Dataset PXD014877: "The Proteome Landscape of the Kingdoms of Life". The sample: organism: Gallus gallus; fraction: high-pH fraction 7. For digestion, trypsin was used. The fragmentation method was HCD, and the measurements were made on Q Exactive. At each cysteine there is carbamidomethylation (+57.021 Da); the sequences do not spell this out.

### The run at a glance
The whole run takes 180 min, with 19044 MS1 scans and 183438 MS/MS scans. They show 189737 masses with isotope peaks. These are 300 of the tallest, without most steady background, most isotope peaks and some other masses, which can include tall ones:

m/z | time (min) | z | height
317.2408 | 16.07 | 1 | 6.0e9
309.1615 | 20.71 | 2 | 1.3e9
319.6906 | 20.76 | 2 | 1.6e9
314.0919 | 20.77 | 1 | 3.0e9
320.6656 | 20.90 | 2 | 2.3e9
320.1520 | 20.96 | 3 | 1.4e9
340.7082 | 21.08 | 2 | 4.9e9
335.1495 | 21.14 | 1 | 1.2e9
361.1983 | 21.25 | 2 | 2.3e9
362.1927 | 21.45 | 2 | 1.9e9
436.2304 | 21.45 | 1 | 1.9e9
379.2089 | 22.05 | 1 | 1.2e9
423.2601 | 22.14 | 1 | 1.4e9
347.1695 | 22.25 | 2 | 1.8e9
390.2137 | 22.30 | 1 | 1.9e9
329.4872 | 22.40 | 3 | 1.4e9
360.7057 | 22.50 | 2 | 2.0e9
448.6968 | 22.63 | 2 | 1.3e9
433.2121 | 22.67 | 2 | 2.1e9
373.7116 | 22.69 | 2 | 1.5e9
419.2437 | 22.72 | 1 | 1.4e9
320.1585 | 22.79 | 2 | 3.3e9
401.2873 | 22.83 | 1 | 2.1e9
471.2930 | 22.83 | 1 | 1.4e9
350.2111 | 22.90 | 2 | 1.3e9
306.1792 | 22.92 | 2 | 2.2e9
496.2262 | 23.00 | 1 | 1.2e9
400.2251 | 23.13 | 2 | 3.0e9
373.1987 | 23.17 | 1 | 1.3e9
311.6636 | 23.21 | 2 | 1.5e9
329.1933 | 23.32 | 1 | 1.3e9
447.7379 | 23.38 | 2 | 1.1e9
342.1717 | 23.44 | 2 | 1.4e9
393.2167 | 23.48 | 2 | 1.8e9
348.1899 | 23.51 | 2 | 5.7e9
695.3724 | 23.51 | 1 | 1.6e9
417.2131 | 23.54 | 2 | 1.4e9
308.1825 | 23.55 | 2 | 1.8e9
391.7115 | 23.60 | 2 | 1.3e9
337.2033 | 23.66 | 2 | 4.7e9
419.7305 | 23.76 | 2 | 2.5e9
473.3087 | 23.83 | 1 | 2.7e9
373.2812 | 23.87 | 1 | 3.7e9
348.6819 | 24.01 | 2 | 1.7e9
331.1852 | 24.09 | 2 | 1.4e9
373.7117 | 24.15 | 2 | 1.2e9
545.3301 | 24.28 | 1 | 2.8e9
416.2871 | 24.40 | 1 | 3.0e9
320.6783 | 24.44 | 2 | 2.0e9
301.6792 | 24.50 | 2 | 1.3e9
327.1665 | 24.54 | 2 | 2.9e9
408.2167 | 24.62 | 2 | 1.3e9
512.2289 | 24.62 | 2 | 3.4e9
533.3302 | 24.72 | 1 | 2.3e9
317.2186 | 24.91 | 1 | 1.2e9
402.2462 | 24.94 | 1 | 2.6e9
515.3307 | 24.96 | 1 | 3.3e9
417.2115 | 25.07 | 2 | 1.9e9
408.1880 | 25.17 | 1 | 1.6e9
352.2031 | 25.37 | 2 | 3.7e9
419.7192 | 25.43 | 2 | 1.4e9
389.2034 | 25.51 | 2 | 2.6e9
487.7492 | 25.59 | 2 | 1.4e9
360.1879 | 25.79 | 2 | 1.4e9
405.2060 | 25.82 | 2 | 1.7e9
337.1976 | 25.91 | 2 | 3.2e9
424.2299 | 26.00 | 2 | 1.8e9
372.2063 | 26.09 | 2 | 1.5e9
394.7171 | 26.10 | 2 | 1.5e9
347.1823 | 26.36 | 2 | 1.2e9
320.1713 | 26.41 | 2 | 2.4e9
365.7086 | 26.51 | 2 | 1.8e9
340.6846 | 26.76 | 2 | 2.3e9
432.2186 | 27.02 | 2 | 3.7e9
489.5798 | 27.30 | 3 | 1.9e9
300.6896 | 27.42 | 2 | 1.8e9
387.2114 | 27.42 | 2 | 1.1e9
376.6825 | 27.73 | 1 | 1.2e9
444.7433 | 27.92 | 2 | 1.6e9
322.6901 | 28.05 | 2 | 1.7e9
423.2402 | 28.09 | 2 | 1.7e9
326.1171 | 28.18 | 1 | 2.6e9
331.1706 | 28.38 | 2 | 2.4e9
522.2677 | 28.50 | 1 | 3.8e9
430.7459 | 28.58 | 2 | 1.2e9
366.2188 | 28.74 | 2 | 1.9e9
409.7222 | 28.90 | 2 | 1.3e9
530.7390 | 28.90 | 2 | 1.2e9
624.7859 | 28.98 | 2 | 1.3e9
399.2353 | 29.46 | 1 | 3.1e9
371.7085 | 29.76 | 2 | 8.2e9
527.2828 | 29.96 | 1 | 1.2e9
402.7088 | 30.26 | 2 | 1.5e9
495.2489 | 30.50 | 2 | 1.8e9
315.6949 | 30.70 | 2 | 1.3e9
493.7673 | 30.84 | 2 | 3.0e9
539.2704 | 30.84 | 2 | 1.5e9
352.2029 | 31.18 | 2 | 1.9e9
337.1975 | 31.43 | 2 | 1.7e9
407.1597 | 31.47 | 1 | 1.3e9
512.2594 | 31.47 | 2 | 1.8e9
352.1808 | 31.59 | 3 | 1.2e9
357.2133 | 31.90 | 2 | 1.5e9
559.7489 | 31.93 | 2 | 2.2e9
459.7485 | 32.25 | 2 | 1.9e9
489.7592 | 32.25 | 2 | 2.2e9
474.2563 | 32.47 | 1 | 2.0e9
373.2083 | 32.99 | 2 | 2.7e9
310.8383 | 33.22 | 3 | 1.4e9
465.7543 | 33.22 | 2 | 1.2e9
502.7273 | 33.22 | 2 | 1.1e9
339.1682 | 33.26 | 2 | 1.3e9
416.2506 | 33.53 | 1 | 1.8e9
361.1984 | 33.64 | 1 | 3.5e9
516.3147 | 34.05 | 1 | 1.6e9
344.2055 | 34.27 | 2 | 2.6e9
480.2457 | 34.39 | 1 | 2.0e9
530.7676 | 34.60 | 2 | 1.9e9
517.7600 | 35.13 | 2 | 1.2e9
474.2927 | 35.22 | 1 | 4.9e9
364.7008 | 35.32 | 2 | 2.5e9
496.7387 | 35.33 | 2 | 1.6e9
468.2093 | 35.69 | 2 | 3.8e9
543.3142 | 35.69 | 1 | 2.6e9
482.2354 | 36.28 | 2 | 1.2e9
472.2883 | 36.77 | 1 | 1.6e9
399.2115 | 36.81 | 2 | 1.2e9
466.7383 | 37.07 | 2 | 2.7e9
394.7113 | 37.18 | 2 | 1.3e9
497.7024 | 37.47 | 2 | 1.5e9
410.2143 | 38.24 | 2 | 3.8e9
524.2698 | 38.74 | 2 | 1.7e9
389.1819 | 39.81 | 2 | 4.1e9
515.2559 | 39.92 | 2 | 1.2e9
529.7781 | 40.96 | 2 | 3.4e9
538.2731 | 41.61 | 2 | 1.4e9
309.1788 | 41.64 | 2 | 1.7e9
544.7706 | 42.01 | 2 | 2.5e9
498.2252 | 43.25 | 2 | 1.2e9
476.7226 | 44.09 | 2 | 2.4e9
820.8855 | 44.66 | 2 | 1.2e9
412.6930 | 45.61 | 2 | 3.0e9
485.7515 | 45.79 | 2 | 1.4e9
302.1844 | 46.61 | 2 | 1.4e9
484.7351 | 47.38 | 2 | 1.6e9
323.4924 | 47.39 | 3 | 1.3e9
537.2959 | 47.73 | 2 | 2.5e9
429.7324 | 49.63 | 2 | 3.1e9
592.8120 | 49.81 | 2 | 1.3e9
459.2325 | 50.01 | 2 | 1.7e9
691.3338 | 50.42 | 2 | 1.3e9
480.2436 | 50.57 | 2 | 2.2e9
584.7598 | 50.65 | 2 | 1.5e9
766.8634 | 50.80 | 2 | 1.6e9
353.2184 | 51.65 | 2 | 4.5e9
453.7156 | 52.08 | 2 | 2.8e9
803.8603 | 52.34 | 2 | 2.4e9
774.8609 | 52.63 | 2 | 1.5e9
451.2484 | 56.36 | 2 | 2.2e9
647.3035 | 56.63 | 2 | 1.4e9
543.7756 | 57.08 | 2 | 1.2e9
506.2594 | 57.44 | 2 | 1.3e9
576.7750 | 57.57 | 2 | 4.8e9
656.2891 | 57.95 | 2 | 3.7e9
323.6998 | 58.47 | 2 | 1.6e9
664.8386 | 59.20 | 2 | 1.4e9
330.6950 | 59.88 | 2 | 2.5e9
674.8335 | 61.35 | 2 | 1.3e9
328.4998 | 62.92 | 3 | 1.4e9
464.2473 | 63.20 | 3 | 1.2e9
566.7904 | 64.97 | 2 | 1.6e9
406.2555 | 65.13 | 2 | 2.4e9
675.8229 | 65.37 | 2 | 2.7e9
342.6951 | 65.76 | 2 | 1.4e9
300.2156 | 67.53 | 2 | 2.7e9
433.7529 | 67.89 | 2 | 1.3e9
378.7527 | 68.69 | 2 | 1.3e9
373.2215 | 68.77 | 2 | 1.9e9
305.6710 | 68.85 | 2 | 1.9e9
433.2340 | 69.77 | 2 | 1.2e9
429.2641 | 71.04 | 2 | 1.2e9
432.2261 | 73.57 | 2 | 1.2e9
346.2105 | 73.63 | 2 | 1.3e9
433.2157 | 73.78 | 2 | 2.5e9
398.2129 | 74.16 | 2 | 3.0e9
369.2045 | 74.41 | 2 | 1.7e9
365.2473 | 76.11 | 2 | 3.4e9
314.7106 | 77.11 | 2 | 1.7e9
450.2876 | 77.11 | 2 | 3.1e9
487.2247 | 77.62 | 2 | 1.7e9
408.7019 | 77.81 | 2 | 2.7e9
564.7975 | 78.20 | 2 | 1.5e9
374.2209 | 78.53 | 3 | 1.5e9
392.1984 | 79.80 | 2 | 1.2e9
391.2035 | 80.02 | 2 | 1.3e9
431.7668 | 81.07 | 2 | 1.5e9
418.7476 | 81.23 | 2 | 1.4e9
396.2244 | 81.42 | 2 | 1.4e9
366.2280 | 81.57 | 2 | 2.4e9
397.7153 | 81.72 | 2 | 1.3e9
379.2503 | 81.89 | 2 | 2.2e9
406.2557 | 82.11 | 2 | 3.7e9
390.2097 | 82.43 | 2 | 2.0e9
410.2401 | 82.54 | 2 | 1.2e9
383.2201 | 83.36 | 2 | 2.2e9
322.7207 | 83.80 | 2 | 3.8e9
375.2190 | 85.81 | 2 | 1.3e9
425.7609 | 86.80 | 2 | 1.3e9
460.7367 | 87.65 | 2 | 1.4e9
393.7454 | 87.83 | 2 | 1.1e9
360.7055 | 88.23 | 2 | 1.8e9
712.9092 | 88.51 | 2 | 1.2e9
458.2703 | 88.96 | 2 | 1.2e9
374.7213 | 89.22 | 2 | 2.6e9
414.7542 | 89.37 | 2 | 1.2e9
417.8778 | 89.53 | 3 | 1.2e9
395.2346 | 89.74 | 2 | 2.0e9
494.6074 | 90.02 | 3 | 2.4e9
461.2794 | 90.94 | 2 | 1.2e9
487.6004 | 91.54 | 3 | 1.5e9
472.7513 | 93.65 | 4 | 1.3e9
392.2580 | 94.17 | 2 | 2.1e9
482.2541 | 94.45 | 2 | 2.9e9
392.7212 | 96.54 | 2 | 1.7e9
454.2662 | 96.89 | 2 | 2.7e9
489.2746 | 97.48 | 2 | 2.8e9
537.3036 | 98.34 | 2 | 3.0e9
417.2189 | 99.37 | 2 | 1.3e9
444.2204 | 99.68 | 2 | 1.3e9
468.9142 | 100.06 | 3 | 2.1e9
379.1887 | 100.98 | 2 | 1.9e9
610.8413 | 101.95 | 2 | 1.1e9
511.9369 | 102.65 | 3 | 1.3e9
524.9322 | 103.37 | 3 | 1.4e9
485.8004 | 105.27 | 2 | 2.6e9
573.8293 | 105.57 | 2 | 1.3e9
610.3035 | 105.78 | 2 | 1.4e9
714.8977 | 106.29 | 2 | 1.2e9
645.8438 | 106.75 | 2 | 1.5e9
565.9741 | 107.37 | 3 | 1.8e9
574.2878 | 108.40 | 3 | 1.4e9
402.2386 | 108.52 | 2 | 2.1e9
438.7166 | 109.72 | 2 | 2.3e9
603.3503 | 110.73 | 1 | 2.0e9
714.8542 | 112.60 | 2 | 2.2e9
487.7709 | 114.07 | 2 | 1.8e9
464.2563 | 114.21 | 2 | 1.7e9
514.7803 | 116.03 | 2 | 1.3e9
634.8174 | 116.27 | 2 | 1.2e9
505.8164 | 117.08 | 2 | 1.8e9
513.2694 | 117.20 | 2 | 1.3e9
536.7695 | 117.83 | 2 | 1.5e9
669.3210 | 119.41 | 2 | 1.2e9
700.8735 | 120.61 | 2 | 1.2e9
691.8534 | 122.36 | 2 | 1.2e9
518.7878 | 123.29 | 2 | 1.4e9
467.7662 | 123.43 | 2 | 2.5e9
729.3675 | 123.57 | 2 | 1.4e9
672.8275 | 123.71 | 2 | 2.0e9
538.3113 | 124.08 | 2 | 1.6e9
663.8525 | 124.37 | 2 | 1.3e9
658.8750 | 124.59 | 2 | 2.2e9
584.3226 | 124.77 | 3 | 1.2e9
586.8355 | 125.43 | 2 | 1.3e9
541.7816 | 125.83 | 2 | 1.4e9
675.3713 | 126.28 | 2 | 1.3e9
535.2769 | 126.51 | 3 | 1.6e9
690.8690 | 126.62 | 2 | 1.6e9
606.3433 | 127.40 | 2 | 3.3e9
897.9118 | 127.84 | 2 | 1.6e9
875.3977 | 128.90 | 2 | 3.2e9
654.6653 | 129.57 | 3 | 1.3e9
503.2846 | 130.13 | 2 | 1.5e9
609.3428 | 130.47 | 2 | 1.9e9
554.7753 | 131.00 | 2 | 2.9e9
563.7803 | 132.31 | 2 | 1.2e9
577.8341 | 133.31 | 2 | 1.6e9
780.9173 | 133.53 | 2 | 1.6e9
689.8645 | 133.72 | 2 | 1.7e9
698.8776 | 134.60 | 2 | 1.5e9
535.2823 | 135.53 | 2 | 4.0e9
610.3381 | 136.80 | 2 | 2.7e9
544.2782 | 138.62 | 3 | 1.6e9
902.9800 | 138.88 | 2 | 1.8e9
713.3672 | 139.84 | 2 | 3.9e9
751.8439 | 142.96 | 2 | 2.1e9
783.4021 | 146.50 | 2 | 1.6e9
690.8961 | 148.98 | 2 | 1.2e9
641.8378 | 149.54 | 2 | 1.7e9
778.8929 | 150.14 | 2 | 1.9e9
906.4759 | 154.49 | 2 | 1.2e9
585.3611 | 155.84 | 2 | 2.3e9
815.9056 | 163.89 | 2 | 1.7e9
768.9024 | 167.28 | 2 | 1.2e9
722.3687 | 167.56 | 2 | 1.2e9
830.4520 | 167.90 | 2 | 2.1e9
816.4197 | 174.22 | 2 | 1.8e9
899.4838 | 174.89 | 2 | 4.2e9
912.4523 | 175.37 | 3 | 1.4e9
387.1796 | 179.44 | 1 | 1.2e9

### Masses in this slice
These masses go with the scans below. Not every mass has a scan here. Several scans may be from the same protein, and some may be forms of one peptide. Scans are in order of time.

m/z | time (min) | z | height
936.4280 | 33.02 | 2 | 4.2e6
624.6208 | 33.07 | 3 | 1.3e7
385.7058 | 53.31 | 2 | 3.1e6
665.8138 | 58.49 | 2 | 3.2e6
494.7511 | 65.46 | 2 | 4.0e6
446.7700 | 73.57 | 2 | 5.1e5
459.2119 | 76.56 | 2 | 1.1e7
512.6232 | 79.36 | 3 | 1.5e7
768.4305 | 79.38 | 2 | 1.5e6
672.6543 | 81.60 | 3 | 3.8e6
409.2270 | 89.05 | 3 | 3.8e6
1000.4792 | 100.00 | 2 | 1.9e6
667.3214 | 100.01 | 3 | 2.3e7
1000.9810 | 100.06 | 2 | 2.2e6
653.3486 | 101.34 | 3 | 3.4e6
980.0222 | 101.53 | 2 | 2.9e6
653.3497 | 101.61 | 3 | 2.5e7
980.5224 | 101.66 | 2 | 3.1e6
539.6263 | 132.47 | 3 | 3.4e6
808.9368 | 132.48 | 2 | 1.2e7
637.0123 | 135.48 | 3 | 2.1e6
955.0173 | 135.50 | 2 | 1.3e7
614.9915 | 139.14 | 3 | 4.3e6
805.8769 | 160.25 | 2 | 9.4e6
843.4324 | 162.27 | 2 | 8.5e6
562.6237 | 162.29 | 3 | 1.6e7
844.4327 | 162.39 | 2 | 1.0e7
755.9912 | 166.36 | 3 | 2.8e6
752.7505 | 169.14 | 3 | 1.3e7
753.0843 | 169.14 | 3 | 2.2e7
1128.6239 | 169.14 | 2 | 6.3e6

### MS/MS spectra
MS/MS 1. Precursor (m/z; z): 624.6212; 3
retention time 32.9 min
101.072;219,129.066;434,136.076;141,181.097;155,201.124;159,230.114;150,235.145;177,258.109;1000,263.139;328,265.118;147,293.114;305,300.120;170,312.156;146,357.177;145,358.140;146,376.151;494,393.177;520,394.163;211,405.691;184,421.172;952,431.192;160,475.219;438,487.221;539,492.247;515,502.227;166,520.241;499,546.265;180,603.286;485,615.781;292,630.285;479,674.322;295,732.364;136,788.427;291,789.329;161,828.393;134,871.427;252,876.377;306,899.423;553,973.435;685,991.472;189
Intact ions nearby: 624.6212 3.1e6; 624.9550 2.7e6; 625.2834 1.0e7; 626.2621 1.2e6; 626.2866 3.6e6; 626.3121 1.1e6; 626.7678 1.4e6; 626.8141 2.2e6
Call: SREEQPTAPSDAGGAEGGR
Conf.: 90%
From: Chromosome 1 open reading frame 131 (C1orf131, A0A8V0XYU2)
Ion assignments: [(258.109, "int. GAE"), (973.435, "y11"), (899.423, "b8"), (487.221, "y11 2+"), (603.286, "y7"), (630.285, "b5"), (876.377, "y10"), (674.322, "y8"), (871.427, "a8"), (101.072, "immonium Q"), (405.691, "b7-H2O 2+"), (546.265, "y6"), (300.120, "int. PSD"), (502.227, "b4"), (357.177, "int. TAPS"), (828.393, "b7")]

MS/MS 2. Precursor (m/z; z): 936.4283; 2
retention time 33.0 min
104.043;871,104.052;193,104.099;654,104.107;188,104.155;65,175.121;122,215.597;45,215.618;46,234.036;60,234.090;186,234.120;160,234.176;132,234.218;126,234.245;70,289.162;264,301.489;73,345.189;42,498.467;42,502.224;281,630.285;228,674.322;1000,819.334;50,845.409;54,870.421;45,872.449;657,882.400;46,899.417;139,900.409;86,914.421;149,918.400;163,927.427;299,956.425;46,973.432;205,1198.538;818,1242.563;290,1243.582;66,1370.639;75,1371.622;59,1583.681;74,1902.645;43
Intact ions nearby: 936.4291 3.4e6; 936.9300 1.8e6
Same neutral mass as scan 1, at another charge and at about the same time. Shared peaks include that scan's b4, b5, b8, y8 and y11.
Call: SREEQPTAPSDAGGAEGGR
Conf.: 90%
From: Chromosome 1 open reading frame 131 (C1orf131, A0A8V0XYU2)
Ion assignments: [(674.322, "y8"), (1198.538, "b11"), (927.427, "p-H2O 2+"), (1242.563, "y14"), (502.224, "b4"), (289.162, "y3"), (630.285, "b5"), (973.432, "y11"), (899.417, "b8"), (175.121, "y1"), (1370.639, "y15"), (1583.681, "b16"), (882.400, "b8-NH3"), (956.425, "y11-NH3"), (345.189, "a3")]

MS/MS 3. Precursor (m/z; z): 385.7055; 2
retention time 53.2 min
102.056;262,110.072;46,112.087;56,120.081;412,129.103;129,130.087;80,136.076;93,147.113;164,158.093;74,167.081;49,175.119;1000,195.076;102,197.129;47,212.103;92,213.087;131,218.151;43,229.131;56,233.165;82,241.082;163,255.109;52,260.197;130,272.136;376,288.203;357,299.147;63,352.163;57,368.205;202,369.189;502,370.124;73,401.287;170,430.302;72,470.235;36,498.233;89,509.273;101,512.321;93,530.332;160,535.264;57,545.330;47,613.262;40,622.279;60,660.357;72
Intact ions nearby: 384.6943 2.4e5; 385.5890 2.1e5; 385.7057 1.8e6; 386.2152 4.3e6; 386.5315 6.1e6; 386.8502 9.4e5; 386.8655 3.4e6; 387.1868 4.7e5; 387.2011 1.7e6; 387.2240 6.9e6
Call: not identified

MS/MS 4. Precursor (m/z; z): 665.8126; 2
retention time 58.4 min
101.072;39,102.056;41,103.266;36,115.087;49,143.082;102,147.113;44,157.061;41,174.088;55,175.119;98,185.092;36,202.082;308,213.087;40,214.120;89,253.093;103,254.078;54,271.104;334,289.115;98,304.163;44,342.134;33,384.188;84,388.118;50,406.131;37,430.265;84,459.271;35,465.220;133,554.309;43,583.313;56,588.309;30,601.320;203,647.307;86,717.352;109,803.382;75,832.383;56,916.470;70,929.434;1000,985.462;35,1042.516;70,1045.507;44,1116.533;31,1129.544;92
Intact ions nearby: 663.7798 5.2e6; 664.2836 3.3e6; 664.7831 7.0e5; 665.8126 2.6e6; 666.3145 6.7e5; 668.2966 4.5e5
Call: NSSLPDEENVAR
Conf.: 99%
From: Ecotropic viral integration site 5 (EVI5, A0A8V0ZMR8)
Ion assignments: [(929.434, "y8"), (271.104, "b3-H2O"), (202.082, "b2"), (465.220, "y8 2+"), (717.352, "y6"), (175.119, "y1"), (289.115, "b3"), (1129.544, "y10"), (214.120, "int. NV"), (384.188, "b4-H2O"), (1042.516, "y9"), (832.383, "y7"), (174.088, "a2"), (102.056, "immonium E"), (213.087, "int. PD"), (185.092, "int. PD-CO"), (459.271, "y4"), (588.309, "y5")]

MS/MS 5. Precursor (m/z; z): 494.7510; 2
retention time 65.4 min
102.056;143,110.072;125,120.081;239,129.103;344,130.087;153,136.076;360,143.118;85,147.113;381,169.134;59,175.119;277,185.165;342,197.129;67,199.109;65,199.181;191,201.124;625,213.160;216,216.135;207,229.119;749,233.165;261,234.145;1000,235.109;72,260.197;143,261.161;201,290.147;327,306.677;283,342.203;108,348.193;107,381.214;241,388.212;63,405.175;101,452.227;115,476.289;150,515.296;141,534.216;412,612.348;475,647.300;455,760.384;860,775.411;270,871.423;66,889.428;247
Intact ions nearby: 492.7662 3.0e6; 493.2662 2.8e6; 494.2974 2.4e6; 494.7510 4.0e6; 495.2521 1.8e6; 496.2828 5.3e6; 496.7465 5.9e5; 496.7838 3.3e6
Call: VELIEDDR
Conf.: 99%
From: Ferric chelate reductase 1 (FRRS1, A0A8V0ZZD8)
Ion assignments: [(760.384, "y6"), (229.119, "b2"), (201.124, "a2"), (647.300, "y5"), (534.216, "y4"), (290.147, "y2"), (175.119, "y1"), (889.428, "y7"), (102.056, "immonium E"), (342.203, "b3"), (405.175, "y3"), (871.423, "y7-H2O")]

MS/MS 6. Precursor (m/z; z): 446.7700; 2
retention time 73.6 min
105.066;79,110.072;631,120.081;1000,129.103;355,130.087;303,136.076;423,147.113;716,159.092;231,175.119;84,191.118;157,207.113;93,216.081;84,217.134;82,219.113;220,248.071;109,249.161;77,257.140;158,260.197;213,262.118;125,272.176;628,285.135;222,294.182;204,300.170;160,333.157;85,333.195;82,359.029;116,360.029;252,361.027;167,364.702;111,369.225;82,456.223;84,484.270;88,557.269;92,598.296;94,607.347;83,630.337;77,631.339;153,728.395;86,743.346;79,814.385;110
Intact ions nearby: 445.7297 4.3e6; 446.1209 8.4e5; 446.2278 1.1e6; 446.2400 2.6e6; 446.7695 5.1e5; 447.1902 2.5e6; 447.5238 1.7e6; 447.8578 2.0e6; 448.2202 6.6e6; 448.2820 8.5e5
Call: no peptide assigned

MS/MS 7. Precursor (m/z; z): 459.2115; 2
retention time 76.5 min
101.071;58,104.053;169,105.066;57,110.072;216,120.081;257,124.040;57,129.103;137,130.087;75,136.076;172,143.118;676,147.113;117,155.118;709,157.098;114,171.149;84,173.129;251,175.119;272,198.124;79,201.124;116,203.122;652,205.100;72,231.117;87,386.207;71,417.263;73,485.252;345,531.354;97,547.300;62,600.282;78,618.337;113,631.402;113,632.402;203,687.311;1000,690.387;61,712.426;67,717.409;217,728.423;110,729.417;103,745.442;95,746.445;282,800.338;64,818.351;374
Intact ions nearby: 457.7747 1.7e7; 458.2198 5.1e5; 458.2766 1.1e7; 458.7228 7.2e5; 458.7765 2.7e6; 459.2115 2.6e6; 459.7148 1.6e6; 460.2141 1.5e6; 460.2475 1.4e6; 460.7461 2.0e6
Call: VMSDYFR
Conf.: 99%
From: Conserved oligomeric Golgi complex subunit 5 (COG5, A0A8V0Y2F8)
Ion assignments: [(687.311, "y5"), (203.122, "a2"), (818.351, "y6"), (485.252, "y3"), (175.119, "y1"), (120.081, "immonium F"), (136.076, "immonium Y"), (104.053, "immonium M"), (231.117, "b2"), (600.282, "y4"), (800.338, "y6-H2O")]

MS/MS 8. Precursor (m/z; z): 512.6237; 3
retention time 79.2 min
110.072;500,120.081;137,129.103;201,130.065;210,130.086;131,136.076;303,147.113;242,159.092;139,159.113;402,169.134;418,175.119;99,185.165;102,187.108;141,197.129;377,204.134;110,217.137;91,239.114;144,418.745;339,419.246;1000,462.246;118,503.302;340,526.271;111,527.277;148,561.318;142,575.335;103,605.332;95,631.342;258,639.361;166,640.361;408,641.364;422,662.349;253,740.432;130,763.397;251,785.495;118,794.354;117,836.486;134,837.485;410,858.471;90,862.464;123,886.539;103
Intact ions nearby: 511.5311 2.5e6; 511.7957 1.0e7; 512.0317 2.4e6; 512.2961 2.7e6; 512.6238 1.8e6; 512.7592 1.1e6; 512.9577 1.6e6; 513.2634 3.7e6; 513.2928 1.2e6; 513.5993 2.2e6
Call: LPGAHVVVTGGSSGIGK
Conf.: 99%
From: 3-ketodihydrosphingosine reductase (KDSR, Q06136, Homo sapiens)
Ion assignments: [(110.072, "immonium H"), (159.113, "y3 2+"), (662.349, "y8"), (763.397, "y9"), (147.113, "y1"), (129.103, "y1-H2O"), (561.318, "int. PGAHVV"), (187.108, "y2-NH3"), (130.086, "y1-NH3"), (862.464, "y10"), (462.246, "int. PGAHV"), (204.134, "y2"), (575.335, "b6"), (605.332, "y7")]

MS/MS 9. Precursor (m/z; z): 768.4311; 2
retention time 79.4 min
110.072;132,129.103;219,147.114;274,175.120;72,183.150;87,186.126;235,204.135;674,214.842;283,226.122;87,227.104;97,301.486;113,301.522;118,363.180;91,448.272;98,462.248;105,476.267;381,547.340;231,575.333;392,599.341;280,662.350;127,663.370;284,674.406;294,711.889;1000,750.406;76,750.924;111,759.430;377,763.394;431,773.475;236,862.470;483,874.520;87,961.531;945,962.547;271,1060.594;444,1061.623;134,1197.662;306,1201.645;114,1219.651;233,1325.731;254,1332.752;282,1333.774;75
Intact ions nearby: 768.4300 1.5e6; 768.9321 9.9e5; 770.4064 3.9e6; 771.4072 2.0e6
Same neutral mass as scan 8, at another charge and at about the same time. The peaks in common include scan 8's b6, y1, y2, y8, y9 and y10.
Call: LPGAHVVVTGGSSGIGK
Conf.: 99%
From: 3-ketodihydrosphingosine reductase (KDSR, Q06136, Homo sapiens)
Ion assignments: [(711.889, "y16 2+"), (961.531, "y11"), (204.135, "y2"), (862.470, "y10"), (1060.594, "y12"), (763.394, "y9"), (575.333, "b6"), (476.267, "b5"), (759.430, "p-H2O 2+"), (1197.662, "y13"), (674.406, "b7"), (663.370, "y15 2+"), (1332.752, "b15"), (599.341, "y13 2+"), (147.114, "y1"), (1325.731, "y15"), (773.475, "b8"), (186.126, "y2-H2O"), (1219.651, "b14"), (547.340, "a6"), (129.103, "y1-H2O"), (110.072, "immonium H"), (662.350, "y8"), (1201.645, "b14-H2O"), (462.248, "int. PGAHV"), (448.272, "a5"), (363.180, "int. PGAH"), (183.150, "a2"), (226.122, "int. PGA"), (874.520, "b9")]

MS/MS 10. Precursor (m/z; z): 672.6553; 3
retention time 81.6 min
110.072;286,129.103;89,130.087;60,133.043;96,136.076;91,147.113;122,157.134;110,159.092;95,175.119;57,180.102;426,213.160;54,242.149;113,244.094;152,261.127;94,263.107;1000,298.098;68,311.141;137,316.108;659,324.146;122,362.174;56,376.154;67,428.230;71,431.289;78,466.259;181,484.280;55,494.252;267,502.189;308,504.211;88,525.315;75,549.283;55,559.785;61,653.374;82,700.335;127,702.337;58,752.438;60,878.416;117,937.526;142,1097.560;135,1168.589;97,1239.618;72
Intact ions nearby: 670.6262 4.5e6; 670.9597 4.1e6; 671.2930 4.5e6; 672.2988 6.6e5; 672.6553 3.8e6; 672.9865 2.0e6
Call: LM(+15.99)DQICAACGQVQHLQK
Conf.: 99%
From: Conserved oligomeric Golgi complex subunit 5 (COG5, A0A8V0Y2F8)
Ion assignments: [(110.072, "immonium H"), (937.526, "y8"), (1097.560, "y9"), (700.335, "y12 2+"), (147.113, "y1"), (878.416, "y15 2+"), (1168.589, "y10"), (133.043, "immonium C(cam)"), (261.127, "b2"), (129.103, "y1-H2O"), (504.211, "b4"), (653.374, "y5"), (525.315, "y4"), (1239.618, "y11"), (376.154, "b3"), (130.087, "y1-NH3"), (752.438, "y6"), (549.283, "y9 2+")]

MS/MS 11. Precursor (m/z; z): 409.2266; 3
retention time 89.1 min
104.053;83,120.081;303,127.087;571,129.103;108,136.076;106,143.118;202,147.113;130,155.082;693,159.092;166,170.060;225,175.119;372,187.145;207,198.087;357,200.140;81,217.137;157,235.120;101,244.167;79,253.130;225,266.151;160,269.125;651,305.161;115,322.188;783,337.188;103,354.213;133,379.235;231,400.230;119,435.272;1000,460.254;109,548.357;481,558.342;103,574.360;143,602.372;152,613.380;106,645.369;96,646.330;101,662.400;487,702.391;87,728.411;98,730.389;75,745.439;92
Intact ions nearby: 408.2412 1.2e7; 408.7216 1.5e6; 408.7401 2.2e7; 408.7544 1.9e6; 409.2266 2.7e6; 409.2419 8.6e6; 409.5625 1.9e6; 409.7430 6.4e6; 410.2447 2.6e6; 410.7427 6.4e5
Call: no peptide assigned

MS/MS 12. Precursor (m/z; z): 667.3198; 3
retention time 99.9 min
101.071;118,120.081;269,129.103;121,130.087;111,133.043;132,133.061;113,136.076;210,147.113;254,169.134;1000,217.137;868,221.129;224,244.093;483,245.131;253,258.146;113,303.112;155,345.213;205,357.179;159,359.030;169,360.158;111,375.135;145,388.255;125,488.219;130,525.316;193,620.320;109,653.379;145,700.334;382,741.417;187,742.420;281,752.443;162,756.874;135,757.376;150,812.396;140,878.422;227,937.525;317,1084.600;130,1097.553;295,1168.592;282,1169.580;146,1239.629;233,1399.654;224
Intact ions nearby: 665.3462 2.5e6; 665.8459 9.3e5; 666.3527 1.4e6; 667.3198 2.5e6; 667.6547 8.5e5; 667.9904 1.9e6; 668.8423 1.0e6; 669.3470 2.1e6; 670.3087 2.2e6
Relative to scan 10, this peptide measures about 16.01 Da lighter. Recurring here: scan 10's y5, y6, y8, y9, y10, y11, y12 2+ and y15 2+.
Call: LMDQICAACGQVQHLQK
Conf.: 99%
From: Conserved oligomeric Golgi complex subunit 5 (COG5, A0A8V0Y2F8)
Ion assignments: [(217.137, "a2"), (244.093, "int. DQ"), (700.334, "y12 2+"), (937.525, "y8"), (1097.553, "y9"), (1168.592, "y10"), (147.113, "y1"), (245.131, "b2"), (1239.629, "y11"), (878.422, "y15 2+"), (1399.654, "y12"), (525.316, "y4"), (752.443, "y6"), (357.179, "int. DQI"), (303.112, "int. CAA"), (757.376, "y13 2+ 13C"), (653.379, "y5"), (375.135, "int. MDQ"), (812.396, "y14-NH3 2+"), (756.874, "y13 2+"), (133.043, "immonium C(cam)"), (488.219, "b4"), (388.255, "y3"), (129.103, "y1-H2O"), (101.071, "immonium Q"), (258.146, "y2-NH3"), (360.158, "b3"), (130.087, "y1-NH3"), (620.320, "y11 2+")]

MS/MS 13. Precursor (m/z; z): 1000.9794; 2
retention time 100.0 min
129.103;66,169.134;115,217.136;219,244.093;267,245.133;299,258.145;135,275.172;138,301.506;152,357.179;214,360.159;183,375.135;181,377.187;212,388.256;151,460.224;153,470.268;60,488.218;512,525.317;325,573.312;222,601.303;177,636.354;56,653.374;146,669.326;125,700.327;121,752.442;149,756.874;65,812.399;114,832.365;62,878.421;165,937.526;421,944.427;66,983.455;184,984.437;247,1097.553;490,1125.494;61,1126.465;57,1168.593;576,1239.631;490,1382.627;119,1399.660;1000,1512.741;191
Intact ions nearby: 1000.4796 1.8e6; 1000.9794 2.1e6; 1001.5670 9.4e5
Call: LMDQICAACGQVQHLQK picked at isotope +1
Conf.: 99%
From: Conserved oligomeric Golgi complex subunit 5 (COG5, A0A8V0Y2F8)
Ion assignments: [(1399.660, "y12"), (1168.593, "y10"), (488.218, "b4"), (1097.553, "y9"), (1239.631, "y11"), (937.526, "y8"), (525.317, "y4"), (245.133, "b2"), (244.093, "int. DQ"), (573.312, "a5"), (217.136, "a2"), (357.179, "int. DQI"), (1512.741, "y13"), (360.159, "b3"), (375.135, "int. MDQ"), (601.303, "b5"), (878.421, "y15 2+"), (460.224, "a4"), (388.256, "y3"), (752.442, "y6"), (653.374, "y5"), (275.172, "y2"), (258.145, "y2-NH3"), (700.327, "y12 2+"), (1382.627, "y12-NH3"), (812.399, "y14-NH3 2+"), (129.103, "y1-H2O"), (756.874, "y13 2+"), (832.365, "b7"), (636.354, "y5-NH3")]

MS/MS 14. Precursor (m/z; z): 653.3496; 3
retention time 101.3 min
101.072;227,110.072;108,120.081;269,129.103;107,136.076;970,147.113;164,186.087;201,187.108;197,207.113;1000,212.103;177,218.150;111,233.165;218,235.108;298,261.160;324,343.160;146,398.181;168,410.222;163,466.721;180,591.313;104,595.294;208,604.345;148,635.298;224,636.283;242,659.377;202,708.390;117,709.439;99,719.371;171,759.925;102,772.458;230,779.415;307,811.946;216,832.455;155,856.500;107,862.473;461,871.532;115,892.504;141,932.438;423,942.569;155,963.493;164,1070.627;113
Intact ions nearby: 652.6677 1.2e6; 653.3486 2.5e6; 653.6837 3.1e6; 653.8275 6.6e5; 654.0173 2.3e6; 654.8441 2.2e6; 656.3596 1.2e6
Call: AYTSQSIHQAVIAEQLAK
Conf.: 99%
From: Conserved oligomeric Golgi complex subunit 5 (COG5, A0A8V0Y2F8)
Ion assignments: [(207.113, "a2"), (136.076, "immonium Y"), (862.473, "y16 2+"), (235.108, "b2"), (772.458, "y7"), (101.072, "immonium Q"), (811.946, "y15 2+"), (659.377, "y6"), (147.113, "y1"), (942.569, "y9"), (604.345, "y11 2+"), (871.532, "y8"), (1070.627, "y10"), (218.150, "y2"), (110.072, "immonium H"), (129.103, "y1-H2O"), (759.925, "y14-NH3 2+")]

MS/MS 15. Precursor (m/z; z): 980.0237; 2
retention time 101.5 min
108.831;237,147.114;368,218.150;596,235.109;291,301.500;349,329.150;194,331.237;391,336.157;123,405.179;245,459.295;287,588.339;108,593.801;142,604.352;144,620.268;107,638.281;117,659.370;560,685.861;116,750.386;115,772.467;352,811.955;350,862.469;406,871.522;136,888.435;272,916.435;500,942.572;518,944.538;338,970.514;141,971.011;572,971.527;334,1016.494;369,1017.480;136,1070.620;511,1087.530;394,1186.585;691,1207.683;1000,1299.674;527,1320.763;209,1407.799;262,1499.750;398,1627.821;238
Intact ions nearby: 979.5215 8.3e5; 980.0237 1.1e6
Call: AYTSQSIHQAVIAEQLAK picked at isotope +1
Conf.: 99%
From: Conserved oligomeric Golgi complex subunit 5 (COG5, A0A8V0Y2F8)
Ion assignments: [(1207.683, "y11"), (1186.585, "b11"), (218.150, "y2"), (971.011, "p-NH3 2+"), (659.370, "y6"), (1299.674, "b12"), (942.572, "y9"), (1070.620, "y10"), (862.469, "y16 2+"), (1499.750, "b14"), (1087.530, "b10"), (331.237, "y3"), (1016.494, "b9"), (147.114, "y1"), (772.467, "y7"), (811.955, "y15 2+"), (235.109, "b2"), (459.295, "y4"), (888.435, "b8"), (1407.799, "y13"), (405.179, "b4-H2O"), (1627.821, "b15"), (1320.763, "y12"), (329.150, "int. AEQ"), (604.352, "y11 2+"), (593.801, "b11 2+"), (970.514, "p-H2O 2+"), (871.522, "y8"), (336.157, "b3"), (638.281, "b6"), (685.861, "b13 2+"), (750.386, "b14 2+"), (588.339, "y5"), (620.268, "b6-H2O")]

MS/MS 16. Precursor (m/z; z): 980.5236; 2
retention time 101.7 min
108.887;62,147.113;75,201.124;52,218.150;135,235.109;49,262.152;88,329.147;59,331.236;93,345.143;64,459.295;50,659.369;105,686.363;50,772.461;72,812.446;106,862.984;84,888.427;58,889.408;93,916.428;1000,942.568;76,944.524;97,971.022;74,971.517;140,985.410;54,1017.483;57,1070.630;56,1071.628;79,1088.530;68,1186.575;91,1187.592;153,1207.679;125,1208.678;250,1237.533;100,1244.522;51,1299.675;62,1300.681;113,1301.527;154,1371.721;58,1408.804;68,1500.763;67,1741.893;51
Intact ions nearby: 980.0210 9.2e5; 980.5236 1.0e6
Call: AYTSQSIHQAVIAEQLAK picked at isotope +2
Conf.: 90%
Close rivals: AYTSQSIHQ(+0.98)AVIAEQLAK picked at isotope +1 [5%]
From: Conserved oligomeric Golgi complex subunit 5 (COG5, A0A8V0Y2F8)
Ion assignments for the leading candidate: [(1208.678, "y11 13C"), (971.517, "p-NH3 2+ 13C"), (218.150, "y2"), (1207.679, "y11"), (1300.681, "b12 13C"), (659.369, "y6"), (331.236, "y3"), (1186.575, "b11"), (1071.628, "y10 13C"), (942.568, "y9"), (147.113, "y1"), (971.022, "p-NH3 2+"), (772.461, "y7"), (1299.675, "b12"), (329.147, "int. AEQ"), (888.427, "b8"), (1070.630, "y10"), (201.124, "y2-NH3"), (459.295, "y4"), (235.109, "b2")]

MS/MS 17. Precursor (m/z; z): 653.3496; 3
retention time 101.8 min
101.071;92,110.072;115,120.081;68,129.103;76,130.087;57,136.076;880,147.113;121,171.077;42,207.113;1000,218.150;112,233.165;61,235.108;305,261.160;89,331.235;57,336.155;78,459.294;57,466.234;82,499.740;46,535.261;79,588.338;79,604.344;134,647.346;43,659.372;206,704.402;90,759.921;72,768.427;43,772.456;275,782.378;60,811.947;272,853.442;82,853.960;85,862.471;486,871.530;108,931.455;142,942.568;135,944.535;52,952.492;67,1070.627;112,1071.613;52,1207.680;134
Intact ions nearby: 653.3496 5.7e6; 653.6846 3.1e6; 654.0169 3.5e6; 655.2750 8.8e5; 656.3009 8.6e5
Same precursor as scan 14. Shared peaks include scan 14's y6, y7, y8, y9, y10, y11 2+, y15 2+ and y16 2+.
Call: AYTSQSIHQAVIAEQLAK
Conf.: 99%
From: Conserved oligomeric Golgi complex subunit 5 (COG5, A0A8V0Y2F8)
Ion assignments: [(207.113, "a2"), (136.076, "immonium Y"), (862.471, "y16 2+"), (235.108, "b2"), (772.456, "y7"), (811.947, "y15 2+"), (659.372, "y6"), (942.568, "y9"), (604.344, "y11 2+"), (1207.680, "y11"), (147.113, "y1"), (110.072, "immonium H"), (218.150, "y2"), (1070.627, "y10"), (871.530, "y8"), (101.071, "immonium Q"), (704.402, "y13 2+"), (853.960, "y16-NH3 2+"), (588.338, "y5"), (535.261, "b10-H2O 2+"), (336.155, "b3"), (129.103, "y1-H2O"), (759.921, "y14-NH3 2+"), (459.294, "y4"), (130.087, "y1-NH3"), (331.235, "y3"), (499.740, "b9-H2O 2+"), (768.427, "y14 2+"), (647.346, "p-H2O 3+")]

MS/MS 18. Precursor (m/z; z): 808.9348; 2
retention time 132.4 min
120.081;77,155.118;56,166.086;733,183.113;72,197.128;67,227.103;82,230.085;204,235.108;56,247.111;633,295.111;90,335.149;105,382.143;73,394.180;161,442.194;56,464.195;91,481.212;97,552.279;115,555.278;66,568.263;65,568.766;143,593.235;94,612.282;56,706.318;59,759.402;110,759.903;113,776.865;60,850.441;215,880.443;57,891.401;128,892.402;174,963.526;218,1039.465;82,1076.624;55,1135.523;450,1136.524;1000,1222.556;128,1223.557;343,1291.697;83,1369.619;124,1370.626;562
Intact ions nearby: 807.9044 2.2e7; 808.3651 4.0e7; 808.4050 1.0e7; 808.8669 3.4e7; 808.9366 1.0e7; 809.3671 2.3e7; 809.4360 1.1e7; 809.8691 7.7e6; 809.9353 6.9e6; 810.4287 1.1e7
Call: VPETNILGQIGQGYK
Conf.: 90%
From: Short/branched chain specific acyl-CoA dehydrogenase, mitochondrial (ACADSB, A0A8V0XA67)
Ion assignments: [(963.526, "y9"), (850.441, "y8"), (552.279, "y5"), (759.903, "y14 2+ 13C"), (759.402, "y14 2+"), (1291.697, "y12"), (197.128, "b2")]
Probable co-eluting peptide: VM(+15.99)FSPFGQIEECR (2+), giving b2 247.111, y2 335.149, b3 394.180, y3 464.195, b4 481.212, y4 593.235, y5 706.318, y7 891.401, y9 1135.523, y10 1222.556, y11 1369.619

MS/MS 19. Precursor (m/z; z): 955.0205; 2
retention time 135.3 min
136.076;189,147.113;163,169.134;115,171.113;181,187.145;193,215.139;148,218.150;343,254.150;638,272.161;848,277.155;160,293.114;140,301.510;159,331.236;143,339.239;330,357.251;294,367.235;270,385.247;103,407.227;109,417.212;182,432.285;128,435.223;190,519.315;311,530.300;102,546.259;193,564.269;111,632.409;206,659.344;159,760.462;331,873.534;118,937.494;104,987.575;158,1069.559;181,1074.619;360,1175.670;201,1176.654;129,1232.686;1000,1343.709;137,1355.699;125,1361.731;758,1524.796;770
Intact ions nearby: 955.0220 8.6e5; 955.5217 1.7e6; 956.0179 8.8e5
Call: IGTIYEGTSNIQLSTIAK
Conf.: 99%
From: Short/branched chain specific acyl-CoA dehydrogenase, mitochondrial (ACADSB, A0A8V0XA67)
Ion assignments: [(1232.686, "y12"), (272.161, "b3"), (1524.796, "y14"), (1361.731, "y13"), (254.150, "b3-H2O"), (1074.619, "y10"), (218.150, "y2"), (760.462, "y7"), (519.315, "y5"), (357.251, "a4"), (367.235, "b4-H2O"), (632.409, "y6"), (1175.670, "y11"), (187.145, "int. TI-CO"), (435.223, "int. GTIY"), (136.076, "immonium Y"), (171.113, "b2"), (147.113, "y1"), (277.155, "int. IY"), (659.344, "b6-H2O"), (987.575, "y9"), (215.139, "int. TI"), (331.236, "y3"), (293.114, "int. YE"), (1343.709, "y13-H2O"), (432.285, "y4"), (873.534, "y8"), (385.247, "b4"), (530.300, "b5-H2O")]

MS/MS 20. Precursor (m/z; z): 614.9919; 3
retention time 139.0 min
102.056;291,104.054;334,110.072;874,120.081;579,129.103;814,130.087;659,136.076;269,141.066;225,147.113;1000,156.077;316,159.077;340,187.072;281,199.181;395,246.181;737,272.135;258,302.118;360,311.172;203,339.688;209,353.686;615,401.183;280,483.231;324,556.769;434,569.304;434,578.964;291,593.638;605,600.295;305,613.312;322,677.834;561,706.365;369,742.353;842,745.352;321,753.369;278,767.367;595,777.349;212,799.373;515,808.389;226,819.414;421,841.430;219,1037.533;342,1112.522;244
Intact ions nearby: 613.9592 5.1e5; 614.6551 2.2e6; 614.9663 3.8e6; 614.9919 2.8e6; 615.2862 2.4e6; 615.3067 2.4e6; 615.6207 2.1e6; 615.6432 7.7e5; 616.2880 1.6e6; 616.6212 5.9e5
Call: RDPISHVCFIEEIVK picked at isotope +1
Conf.: 99%
From: Conserved oligomeric Golgi complex subunit 5 (COG5, A0A8V0Y2F8)
Ion assignments: [(147.113, "y1"), (110.072, "immonium H"), (742.353, "b12 2+"), (129.103, "y1-H2O"), (246.181, "y2"), (130.087, "y1-NH3"), (353.686, "b6 2+"), (120.081, "immonium F"), (677.834, "b11 2+"), (569.304, "b5"), (556.769, "b9 2+"), (706.365, "b6"), (1037.533, "y8"), (483.231, "b8 2+"), (613.312, "b10 2+"), (102.056, "immonium E"), (272.135, "b2"), (1112.522, "b9")]

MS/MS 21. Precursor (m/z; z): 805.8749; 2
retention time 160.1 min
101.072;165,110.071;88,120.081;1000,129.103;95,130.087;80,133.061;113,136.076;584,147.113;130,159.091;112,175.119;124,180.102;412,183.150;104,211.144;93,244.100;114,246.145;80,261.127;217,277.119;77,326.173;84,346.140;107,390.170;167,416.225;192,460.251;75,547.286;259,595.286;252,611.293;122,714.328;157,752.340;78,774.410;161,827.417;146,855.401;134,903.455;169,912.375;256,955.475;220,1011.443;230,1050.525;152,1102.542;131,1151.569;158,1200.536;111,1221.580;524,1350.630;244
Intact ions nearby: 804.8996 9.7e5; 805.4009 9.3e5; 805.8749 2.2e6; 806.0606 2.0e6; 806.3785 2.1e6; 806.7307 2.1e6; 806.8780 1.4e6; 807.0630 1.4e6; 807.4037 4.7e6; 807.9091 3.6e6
Call: LM(+15.99)EPIVCMSDMLR
Conf.: 99%
From: vesicle-fusing ATPase (VPS4A, A0A8V0XWR3)
Ion assignments: [(1221.580, "y10"), (912.375, "y7"), (1350.630, "y11"), (1011.443, "y8"), (261.127, "b2"), (390.170, "b3"), (175.119, "y1"), (611.293, "y10 2+"), (326.173, "b3-CH4SO"), (752.340, "y6")]
Probable co-eluting peptide: LPSTEEGIQFYTFENISNAQK (3+), giving y1 147.113, b2 211.144, y4 460.251, y5 547.286, b7 714.328, y7 774.410, b8 827.417, y8 903.455, b9 955.475, y9 1050.525, b10 1102.542, y10 1151.569

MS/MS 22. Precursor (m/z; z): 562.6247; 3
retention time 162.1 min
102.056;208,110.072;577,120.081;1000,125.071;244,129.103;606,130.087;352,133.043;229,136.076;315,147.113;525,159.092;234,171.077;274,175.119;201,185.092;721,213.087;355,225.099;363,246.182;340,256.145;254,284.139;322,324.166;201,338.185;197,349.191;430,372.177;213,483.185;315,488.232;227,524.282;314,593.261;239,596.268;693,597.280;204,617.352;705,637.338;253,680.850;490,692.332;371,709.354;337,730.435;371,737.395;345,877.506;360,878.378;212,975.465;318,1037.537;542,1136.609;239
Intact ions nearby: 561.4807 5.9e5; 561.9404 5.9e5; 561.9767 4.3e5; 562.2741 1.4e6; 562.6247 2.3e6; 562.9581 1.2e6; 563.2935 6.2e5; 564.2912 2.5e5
Call: DPISHVCFIEEIVK
Conf.: 99%
From: Conserved oligomeric Golgi complex subunit 5 (COG5, A0A8V0Y2F8)
Ion assignments: [(120.081, "immonium F"), (185.092, "a2"), (617.352, "y5"), (129.103, "y1-H2O"), (110.072, "immonium H"), (1037.537, "y8"), (147.113, "y1"), (680.850, "y11 2+"), (730.435, "y6"), (225.099, "int. SH"), (877.506, "y7"), (213.087, "b2"), (130.087, "y1-NH3"), (737.395, "y12 2+"), (246.182, "y2"), (524.282, "y13 3+"), (637.338, "y10 2+"), (1136.609, "y9"), (133.043, "immonium C(cam)"), (372.177, "int. IEE"), (102.056, "immonium E"), (324.166, "int. SHV"), (338.185, "int. ISH")]

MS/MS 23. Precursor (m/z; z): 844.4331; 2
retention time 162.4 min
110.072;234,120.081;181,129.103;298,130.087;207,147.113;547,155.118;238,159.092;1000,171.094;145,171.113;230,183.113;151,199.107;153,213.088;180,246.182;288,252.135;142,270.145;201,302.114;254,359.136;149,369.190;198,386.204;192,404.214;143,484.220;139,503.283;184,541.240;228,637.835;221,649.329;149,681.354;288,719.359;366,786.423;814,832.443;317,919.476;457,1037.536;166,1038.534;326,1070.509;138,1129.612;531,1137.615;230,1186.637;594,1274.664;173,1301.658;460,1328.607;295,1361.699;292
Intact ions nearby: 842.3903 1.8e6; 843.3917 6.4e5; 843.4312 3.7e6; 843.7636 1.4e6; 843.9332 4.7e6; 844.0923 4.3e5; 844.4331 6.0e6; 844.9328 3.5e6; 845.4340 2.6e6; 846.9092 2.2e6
Call: DPISHVCFIEEIVK picked at isotope +2
Conf.: 70%
Close rivals: something else [30%]
From: Conserved oligomeric Golgi complex subunit 5 (COG5, A0A8V0Y2F8), if the peptide is right
Ion assignments: [(147.113, "y1"), (1038.534, "y8 13C"), (129.103, "y1-H2O"), (246.182, "y2"), (110.072, "immonium H"), (130.087, "y1-NH3"), (120.081, "immonium F"), (213.088, "b2"), (1037.536, "y8"), (649.329, "b6")]

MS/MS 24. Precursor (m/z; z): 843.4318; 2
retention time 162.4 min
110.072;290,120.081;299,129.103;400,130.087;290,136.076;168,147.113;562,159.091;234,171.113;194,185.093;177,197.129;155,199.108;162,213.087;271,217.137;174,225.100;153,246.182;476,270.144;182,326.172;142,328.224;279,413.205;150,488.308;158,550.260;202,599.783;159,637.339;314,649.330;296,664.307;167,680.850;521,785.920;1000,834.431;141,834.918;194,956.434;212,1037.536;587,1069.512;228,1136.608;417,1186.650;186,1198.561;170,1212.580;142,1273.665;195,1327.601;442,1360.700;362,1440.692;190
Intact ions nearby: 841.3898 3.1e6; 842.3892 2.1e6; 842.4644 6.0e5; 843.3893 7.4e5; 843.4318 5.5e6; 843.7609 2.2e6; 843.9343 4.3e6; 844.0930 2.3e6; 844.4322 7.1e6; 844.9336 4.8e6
The same neutral mass as scan 22, in a different charge state and at about the same time. Shared peaks include that scan's b2, y1, y2, y8, y9, y10 2+ and y11 2+.
Call: DPISHVCFIEEIVK
Conf.: 99%
From: Conserved oligomeric Golgi complex subunit 5 (COG5, A0A8V0Y2F8)
Ion assignments: [(785.920, "y13 2+"), (1037.536, "y8"), (147.113, "y1"), (680.850, "y11 2+"), (246.182, "y2"), (1327.601, "b11"), (1136.608, "y9"), (129.103, "y1-H2O"), (1360.700, "y11"), (637.339, "y10 2+"), (120.081, "immonium F"), (649.330, "b6"), (110.072, "immonium H"), (130.087, "y1-NH3"), (213.087, "b2"), (1069.512, "b9"), (956.434, "b8"), (550.260, "b5"), (1273.665, "y10"), (834.918, "p-NH3 2+"), (1440.692, "b12"), (185.093, "a2"), (1198.561, "b10"), (664.307, "b11 2+"), (599.783, "b10 2+"), (488.308, "y4"), (225.100, "int. SH"), (413.205, "b4"), (326.172, "b3"), (834.431, "p-H2O 2+")]

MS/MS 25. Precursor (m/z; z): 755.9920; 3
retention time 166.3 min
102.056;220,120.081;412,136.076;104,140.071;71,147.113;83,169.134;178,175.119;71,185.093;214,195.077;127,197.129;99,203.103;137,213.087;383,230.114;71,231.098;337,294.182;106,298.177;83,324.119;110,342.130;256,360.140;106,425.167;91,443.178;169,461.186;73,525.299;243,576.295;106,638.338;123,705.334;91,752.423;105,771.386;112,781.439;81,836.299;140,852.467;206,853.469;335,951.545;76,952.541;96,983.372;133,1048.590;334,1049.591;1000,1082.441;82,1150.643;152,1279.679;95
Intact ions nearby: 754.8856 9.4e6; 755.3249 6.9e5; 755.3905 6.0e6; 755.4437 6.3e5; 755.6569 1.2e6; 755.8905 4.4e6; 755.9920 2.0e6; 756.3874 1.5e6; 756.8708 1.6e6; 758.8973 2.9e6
Call: HFECFDFVFDNTEAMAQR picked at isotope +2
Conf.: 90%
From: Conserved oligomeric Golgi complex subunit 5 (COG5, A0A8V0Y2F8)
Ion assignments: [(120.081, "immonium F"), (102.056, "immonium E"), (836.299, "b6"), (983.372, "b7"), (576.295, "y5"), (705.334, "y6"), (1082.441, "b8"), (175.119, "y1")]

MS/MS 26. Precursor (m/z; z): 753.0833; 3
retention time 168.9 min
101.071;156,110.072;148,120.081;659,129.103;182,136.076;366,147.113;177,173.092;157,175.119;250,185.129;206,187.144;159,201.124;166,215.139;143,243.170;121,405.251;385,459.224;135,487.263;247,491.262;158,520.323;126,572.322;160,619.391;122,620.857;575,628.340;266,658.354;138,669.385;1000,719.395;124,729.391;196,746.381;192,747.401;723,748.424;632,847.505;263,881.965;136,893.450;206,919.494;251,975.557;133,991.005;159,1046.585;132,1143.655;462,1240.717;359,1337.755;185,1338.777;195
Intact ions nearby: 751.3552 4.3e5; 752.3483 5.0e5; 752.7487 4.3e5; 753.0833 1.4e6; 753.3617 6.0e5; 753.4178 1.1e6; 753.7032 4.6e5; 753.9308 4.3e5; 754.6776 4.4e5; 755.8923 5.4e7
Call: TAPPPLPSSAPPPAQVEVVVFR picked at isotope +1
Conf.: 99%
From: Chromosome 1 open reading frame 131 (C1orf131, A0A8V0XYU2)
Ion assignments: [(669.385, "y12 2+"), (120.081, "immonium F"), (748.424, "y6"), (620.857, "y11 2+"), (1143.655, "y10"), (405.251, "int. PPPL"), (1240.717, "y11"), (847.505, "y7"), (919.494, "b10"), (175.119, "y1"), (1337.755, "y12"), (572.322, "y10 2+"), (491.262, "int. PPPAQ"), (173.092, "b2"), (101.071, "immonium Q"), (975.557, "y8"), (1046.585, "y9"), (520.323, "y4"), (619.391, "y5")]

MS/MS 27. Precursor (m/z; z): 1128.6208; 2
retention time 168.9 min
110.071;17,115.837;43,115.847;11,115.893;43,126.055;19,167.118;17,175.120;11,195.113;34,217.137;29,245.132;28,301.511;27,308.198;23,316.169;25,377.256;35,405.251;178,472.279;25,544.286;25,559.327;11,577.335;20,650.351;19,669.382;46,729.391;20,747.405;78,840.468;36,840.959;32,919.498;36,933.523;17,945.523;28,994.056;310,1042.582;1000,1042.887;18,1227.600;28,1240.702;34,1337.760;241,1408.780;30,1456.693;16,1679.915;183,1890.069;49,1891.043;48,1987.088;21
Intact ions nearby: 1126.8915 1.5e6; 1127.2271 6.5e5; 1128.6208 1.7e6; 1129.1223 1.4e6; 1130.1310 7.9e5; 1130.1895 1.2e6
Call: TAPPPLPSSAPPPAQVEVVVFR
Conf.: 90%
From: Chromosome 1 open reading frame 131 (C1orf131, A0A8V0XYU2)
Ion assignments: [(1042.582, "y20 2+"), (994.056, "y19 2+"), (1337.760, "y12"), (1679.915, "y16"), (405.251, "int. PPPL"), (1890.069, "y18"), (669.382, "y12 2+"), (840.468, "y16 2+"), (919.498, "b10"), (1240.702, "y11"), (195.113, "int. PP"), (1408.780, "y13"), (945.523, "y18 2+"), (308.198, "int. PPL"), (1987.088, "y19"), (577.335, "b6"), (167.118, "int. PP-CO"), (559.327, "b6-H2O"), (175.120, "y1")]

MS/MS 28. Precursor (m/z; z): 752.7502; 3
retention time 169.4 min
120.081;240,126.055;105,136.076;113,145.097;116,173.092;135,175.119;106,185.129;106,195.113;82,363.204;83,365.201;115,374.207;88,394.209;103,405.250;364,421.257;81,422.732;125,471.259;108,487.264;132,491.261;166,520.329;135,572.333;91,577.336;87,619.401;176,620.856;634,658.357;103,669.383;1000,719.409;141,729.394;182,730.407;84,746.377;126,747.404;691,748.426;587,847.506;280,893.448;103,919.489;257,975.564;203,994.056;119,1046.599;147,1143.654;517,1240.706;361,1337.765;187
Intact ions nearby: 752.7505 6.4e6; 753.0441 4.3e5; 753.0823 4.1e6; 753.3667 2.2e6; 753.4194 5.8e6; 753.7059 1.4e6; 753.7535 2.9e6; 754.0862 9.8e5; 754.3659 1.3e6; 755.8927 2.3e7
Same neutral mass as scan 27, at another charge and at about the same time. Shared peaks include that scan's b6, b10, y1, y11, y12, y12 2+ and y19 2+.
Call: TAPPPLPSSAPPPAQVEVVVFR
Conf.: 99%
From: Chromosome 1 open reading frame 131 (C1orf131, A0A8V0XYU2)
Ion assignments: [(669.383, "y12 2+"), (620.856, "y11 2+"), (1143.654, "y10"), (405.250, "int. PPPL"), (1240.706, "y11"), (847.506, "y7"), (919.489, "b10"), (120.081, "immonium F"), (975.564, "y8"), (1337.765, "y12"), (491.261, "int. PPPAQ"), (1046.599, "y9"), (173.092, "b2"), (520.329, "y4"), (994.056, "y19 2+"), (145.097, "a2"), (175.119, "y1"), (394.209, "int. PPAQ"), (572.333, "y10 2+"), (577.336, "b6"), (363.204, "int. APPP"), (195.113, "int. PP"), (421.257, "y3")]

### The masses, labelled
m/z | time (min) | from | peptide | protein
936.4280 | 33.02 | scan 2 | SREEQPTAPSDAGGAEGGR | C1orf131
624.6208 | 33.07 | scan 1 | SREEQPTAPSDAGGAEGGR | C1orf131
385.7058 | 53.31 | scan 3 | no label | -
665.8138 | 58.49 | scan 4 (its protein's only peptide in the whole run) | NSSLPDEENVAR | EVI5 (rests on one peptide)
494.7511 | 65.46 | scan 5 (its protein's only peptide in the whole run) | VELIEDDR | FRRS1 (rests on one peptide)
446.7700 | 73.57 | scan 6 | no label | -
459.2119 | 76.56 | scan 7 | VMSDYFR | COG5
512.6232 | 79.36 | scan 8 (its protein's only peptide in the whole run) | LPGAHVVVTGGSSGIGK | KDSR (rests on one peptide)
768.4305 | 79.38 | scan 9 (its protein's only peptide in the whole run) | LPGAHVVVTGGSSGIGK | KDSR (rests on one peptide)
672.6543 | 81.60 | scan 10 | LM(+15.99)DQICAACGQVQHLQK | COG5
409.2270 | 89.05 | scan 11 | no label | -
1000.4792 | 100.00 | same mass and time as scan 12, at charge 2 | LMDQICAACGQVQHLQK | COG5
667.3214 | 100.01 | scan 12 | LMDQICAACGQVQHLQK | COG5
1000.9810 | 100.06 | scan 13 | LMDQICAACGQVQHLQK picked at isotope +1 | COG5
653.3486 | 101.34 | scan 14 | AYTSQSIHQAVIAEQLAK | COG5
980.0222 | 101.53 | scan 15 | AYTSQSIHQAVIAEQLAK picked at isotope +1 | COG5
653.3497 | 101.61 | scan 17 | AYTSQSIHQAVIAEQLAK | COG5
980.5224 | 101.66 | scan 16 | AYTSQSIHQAVIAEQLAK picked at isotope +2 | COG5
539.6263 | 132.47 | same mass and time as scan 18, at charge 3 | VPETNILGQIGQGYK | ACADSB
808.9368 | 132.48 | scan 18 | VPETNILGQIGQGYK | ACADSB
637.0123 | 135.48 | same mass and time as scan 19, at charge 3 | IGTIYEGTSNIQLSTIAK | ACADSB
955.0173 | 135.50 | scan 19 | IGTIYEGTSNIQLSTIAK | ACADSB
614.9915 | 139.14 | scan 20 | RDPISHVCFIEEIVK picked at isotope +1 | COG5
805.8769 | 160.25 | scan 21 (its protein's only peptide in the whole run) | LM(+15.99)EPIVCMSDMLR | VPS4A (rests on one peptide)
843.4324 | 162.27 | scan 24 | DPISHVCFIEEIVK | COG5
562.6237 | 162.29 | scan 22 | DPISHVCFIEEIVK | COG5
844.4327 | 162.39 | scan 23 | DPISHVCFIEEIVK picked at isotope +2 (uncertain) | COG5, if the peptide is right
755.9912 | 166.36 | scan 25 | HFECFDFVFDNTEAMAQR picked at isotope +2 | COG5
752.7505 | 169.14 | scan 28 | TAPPPLPSSAPPPAQVEVVVFR | C1orf131
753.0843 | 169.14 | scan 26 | TAPPPLPSSAPPPAQVEVVVFR picked at isotope +1 | C1orf131
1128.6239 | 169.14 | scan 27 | TAPPPLPSSAPPPAQVEVVVFR | C1orf131

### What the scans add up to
- Scans 1, 2, 26, 27 and 28: 2 peptides of Chromosome 1 open reading frame 131 (C1orf131, A0A8V0XYU2). These scans cover residues 45-63 and 80-101 of its 260 residues.
- Scans 7, 10, 12, 13, 14, 15, 16, 17, 20, 22, 24 and 25: 6 peptides of Conserved oligomeric Golgi complex subunit 5 (COG5, A0A8V0Y2F8). These scans cover residues 158-175, 418-434, 440-454 and 756-780 of its 941 residues. Scan 23 may belong here too.
- Scans 18 and 19: 2 peptides of Short/branched chain specific acyl-CoA dehydrogenase, mitochondrial (ACADSB, A0A8V0XA67). These scans cover residues 318-332 and 457-474 of its 480 residues.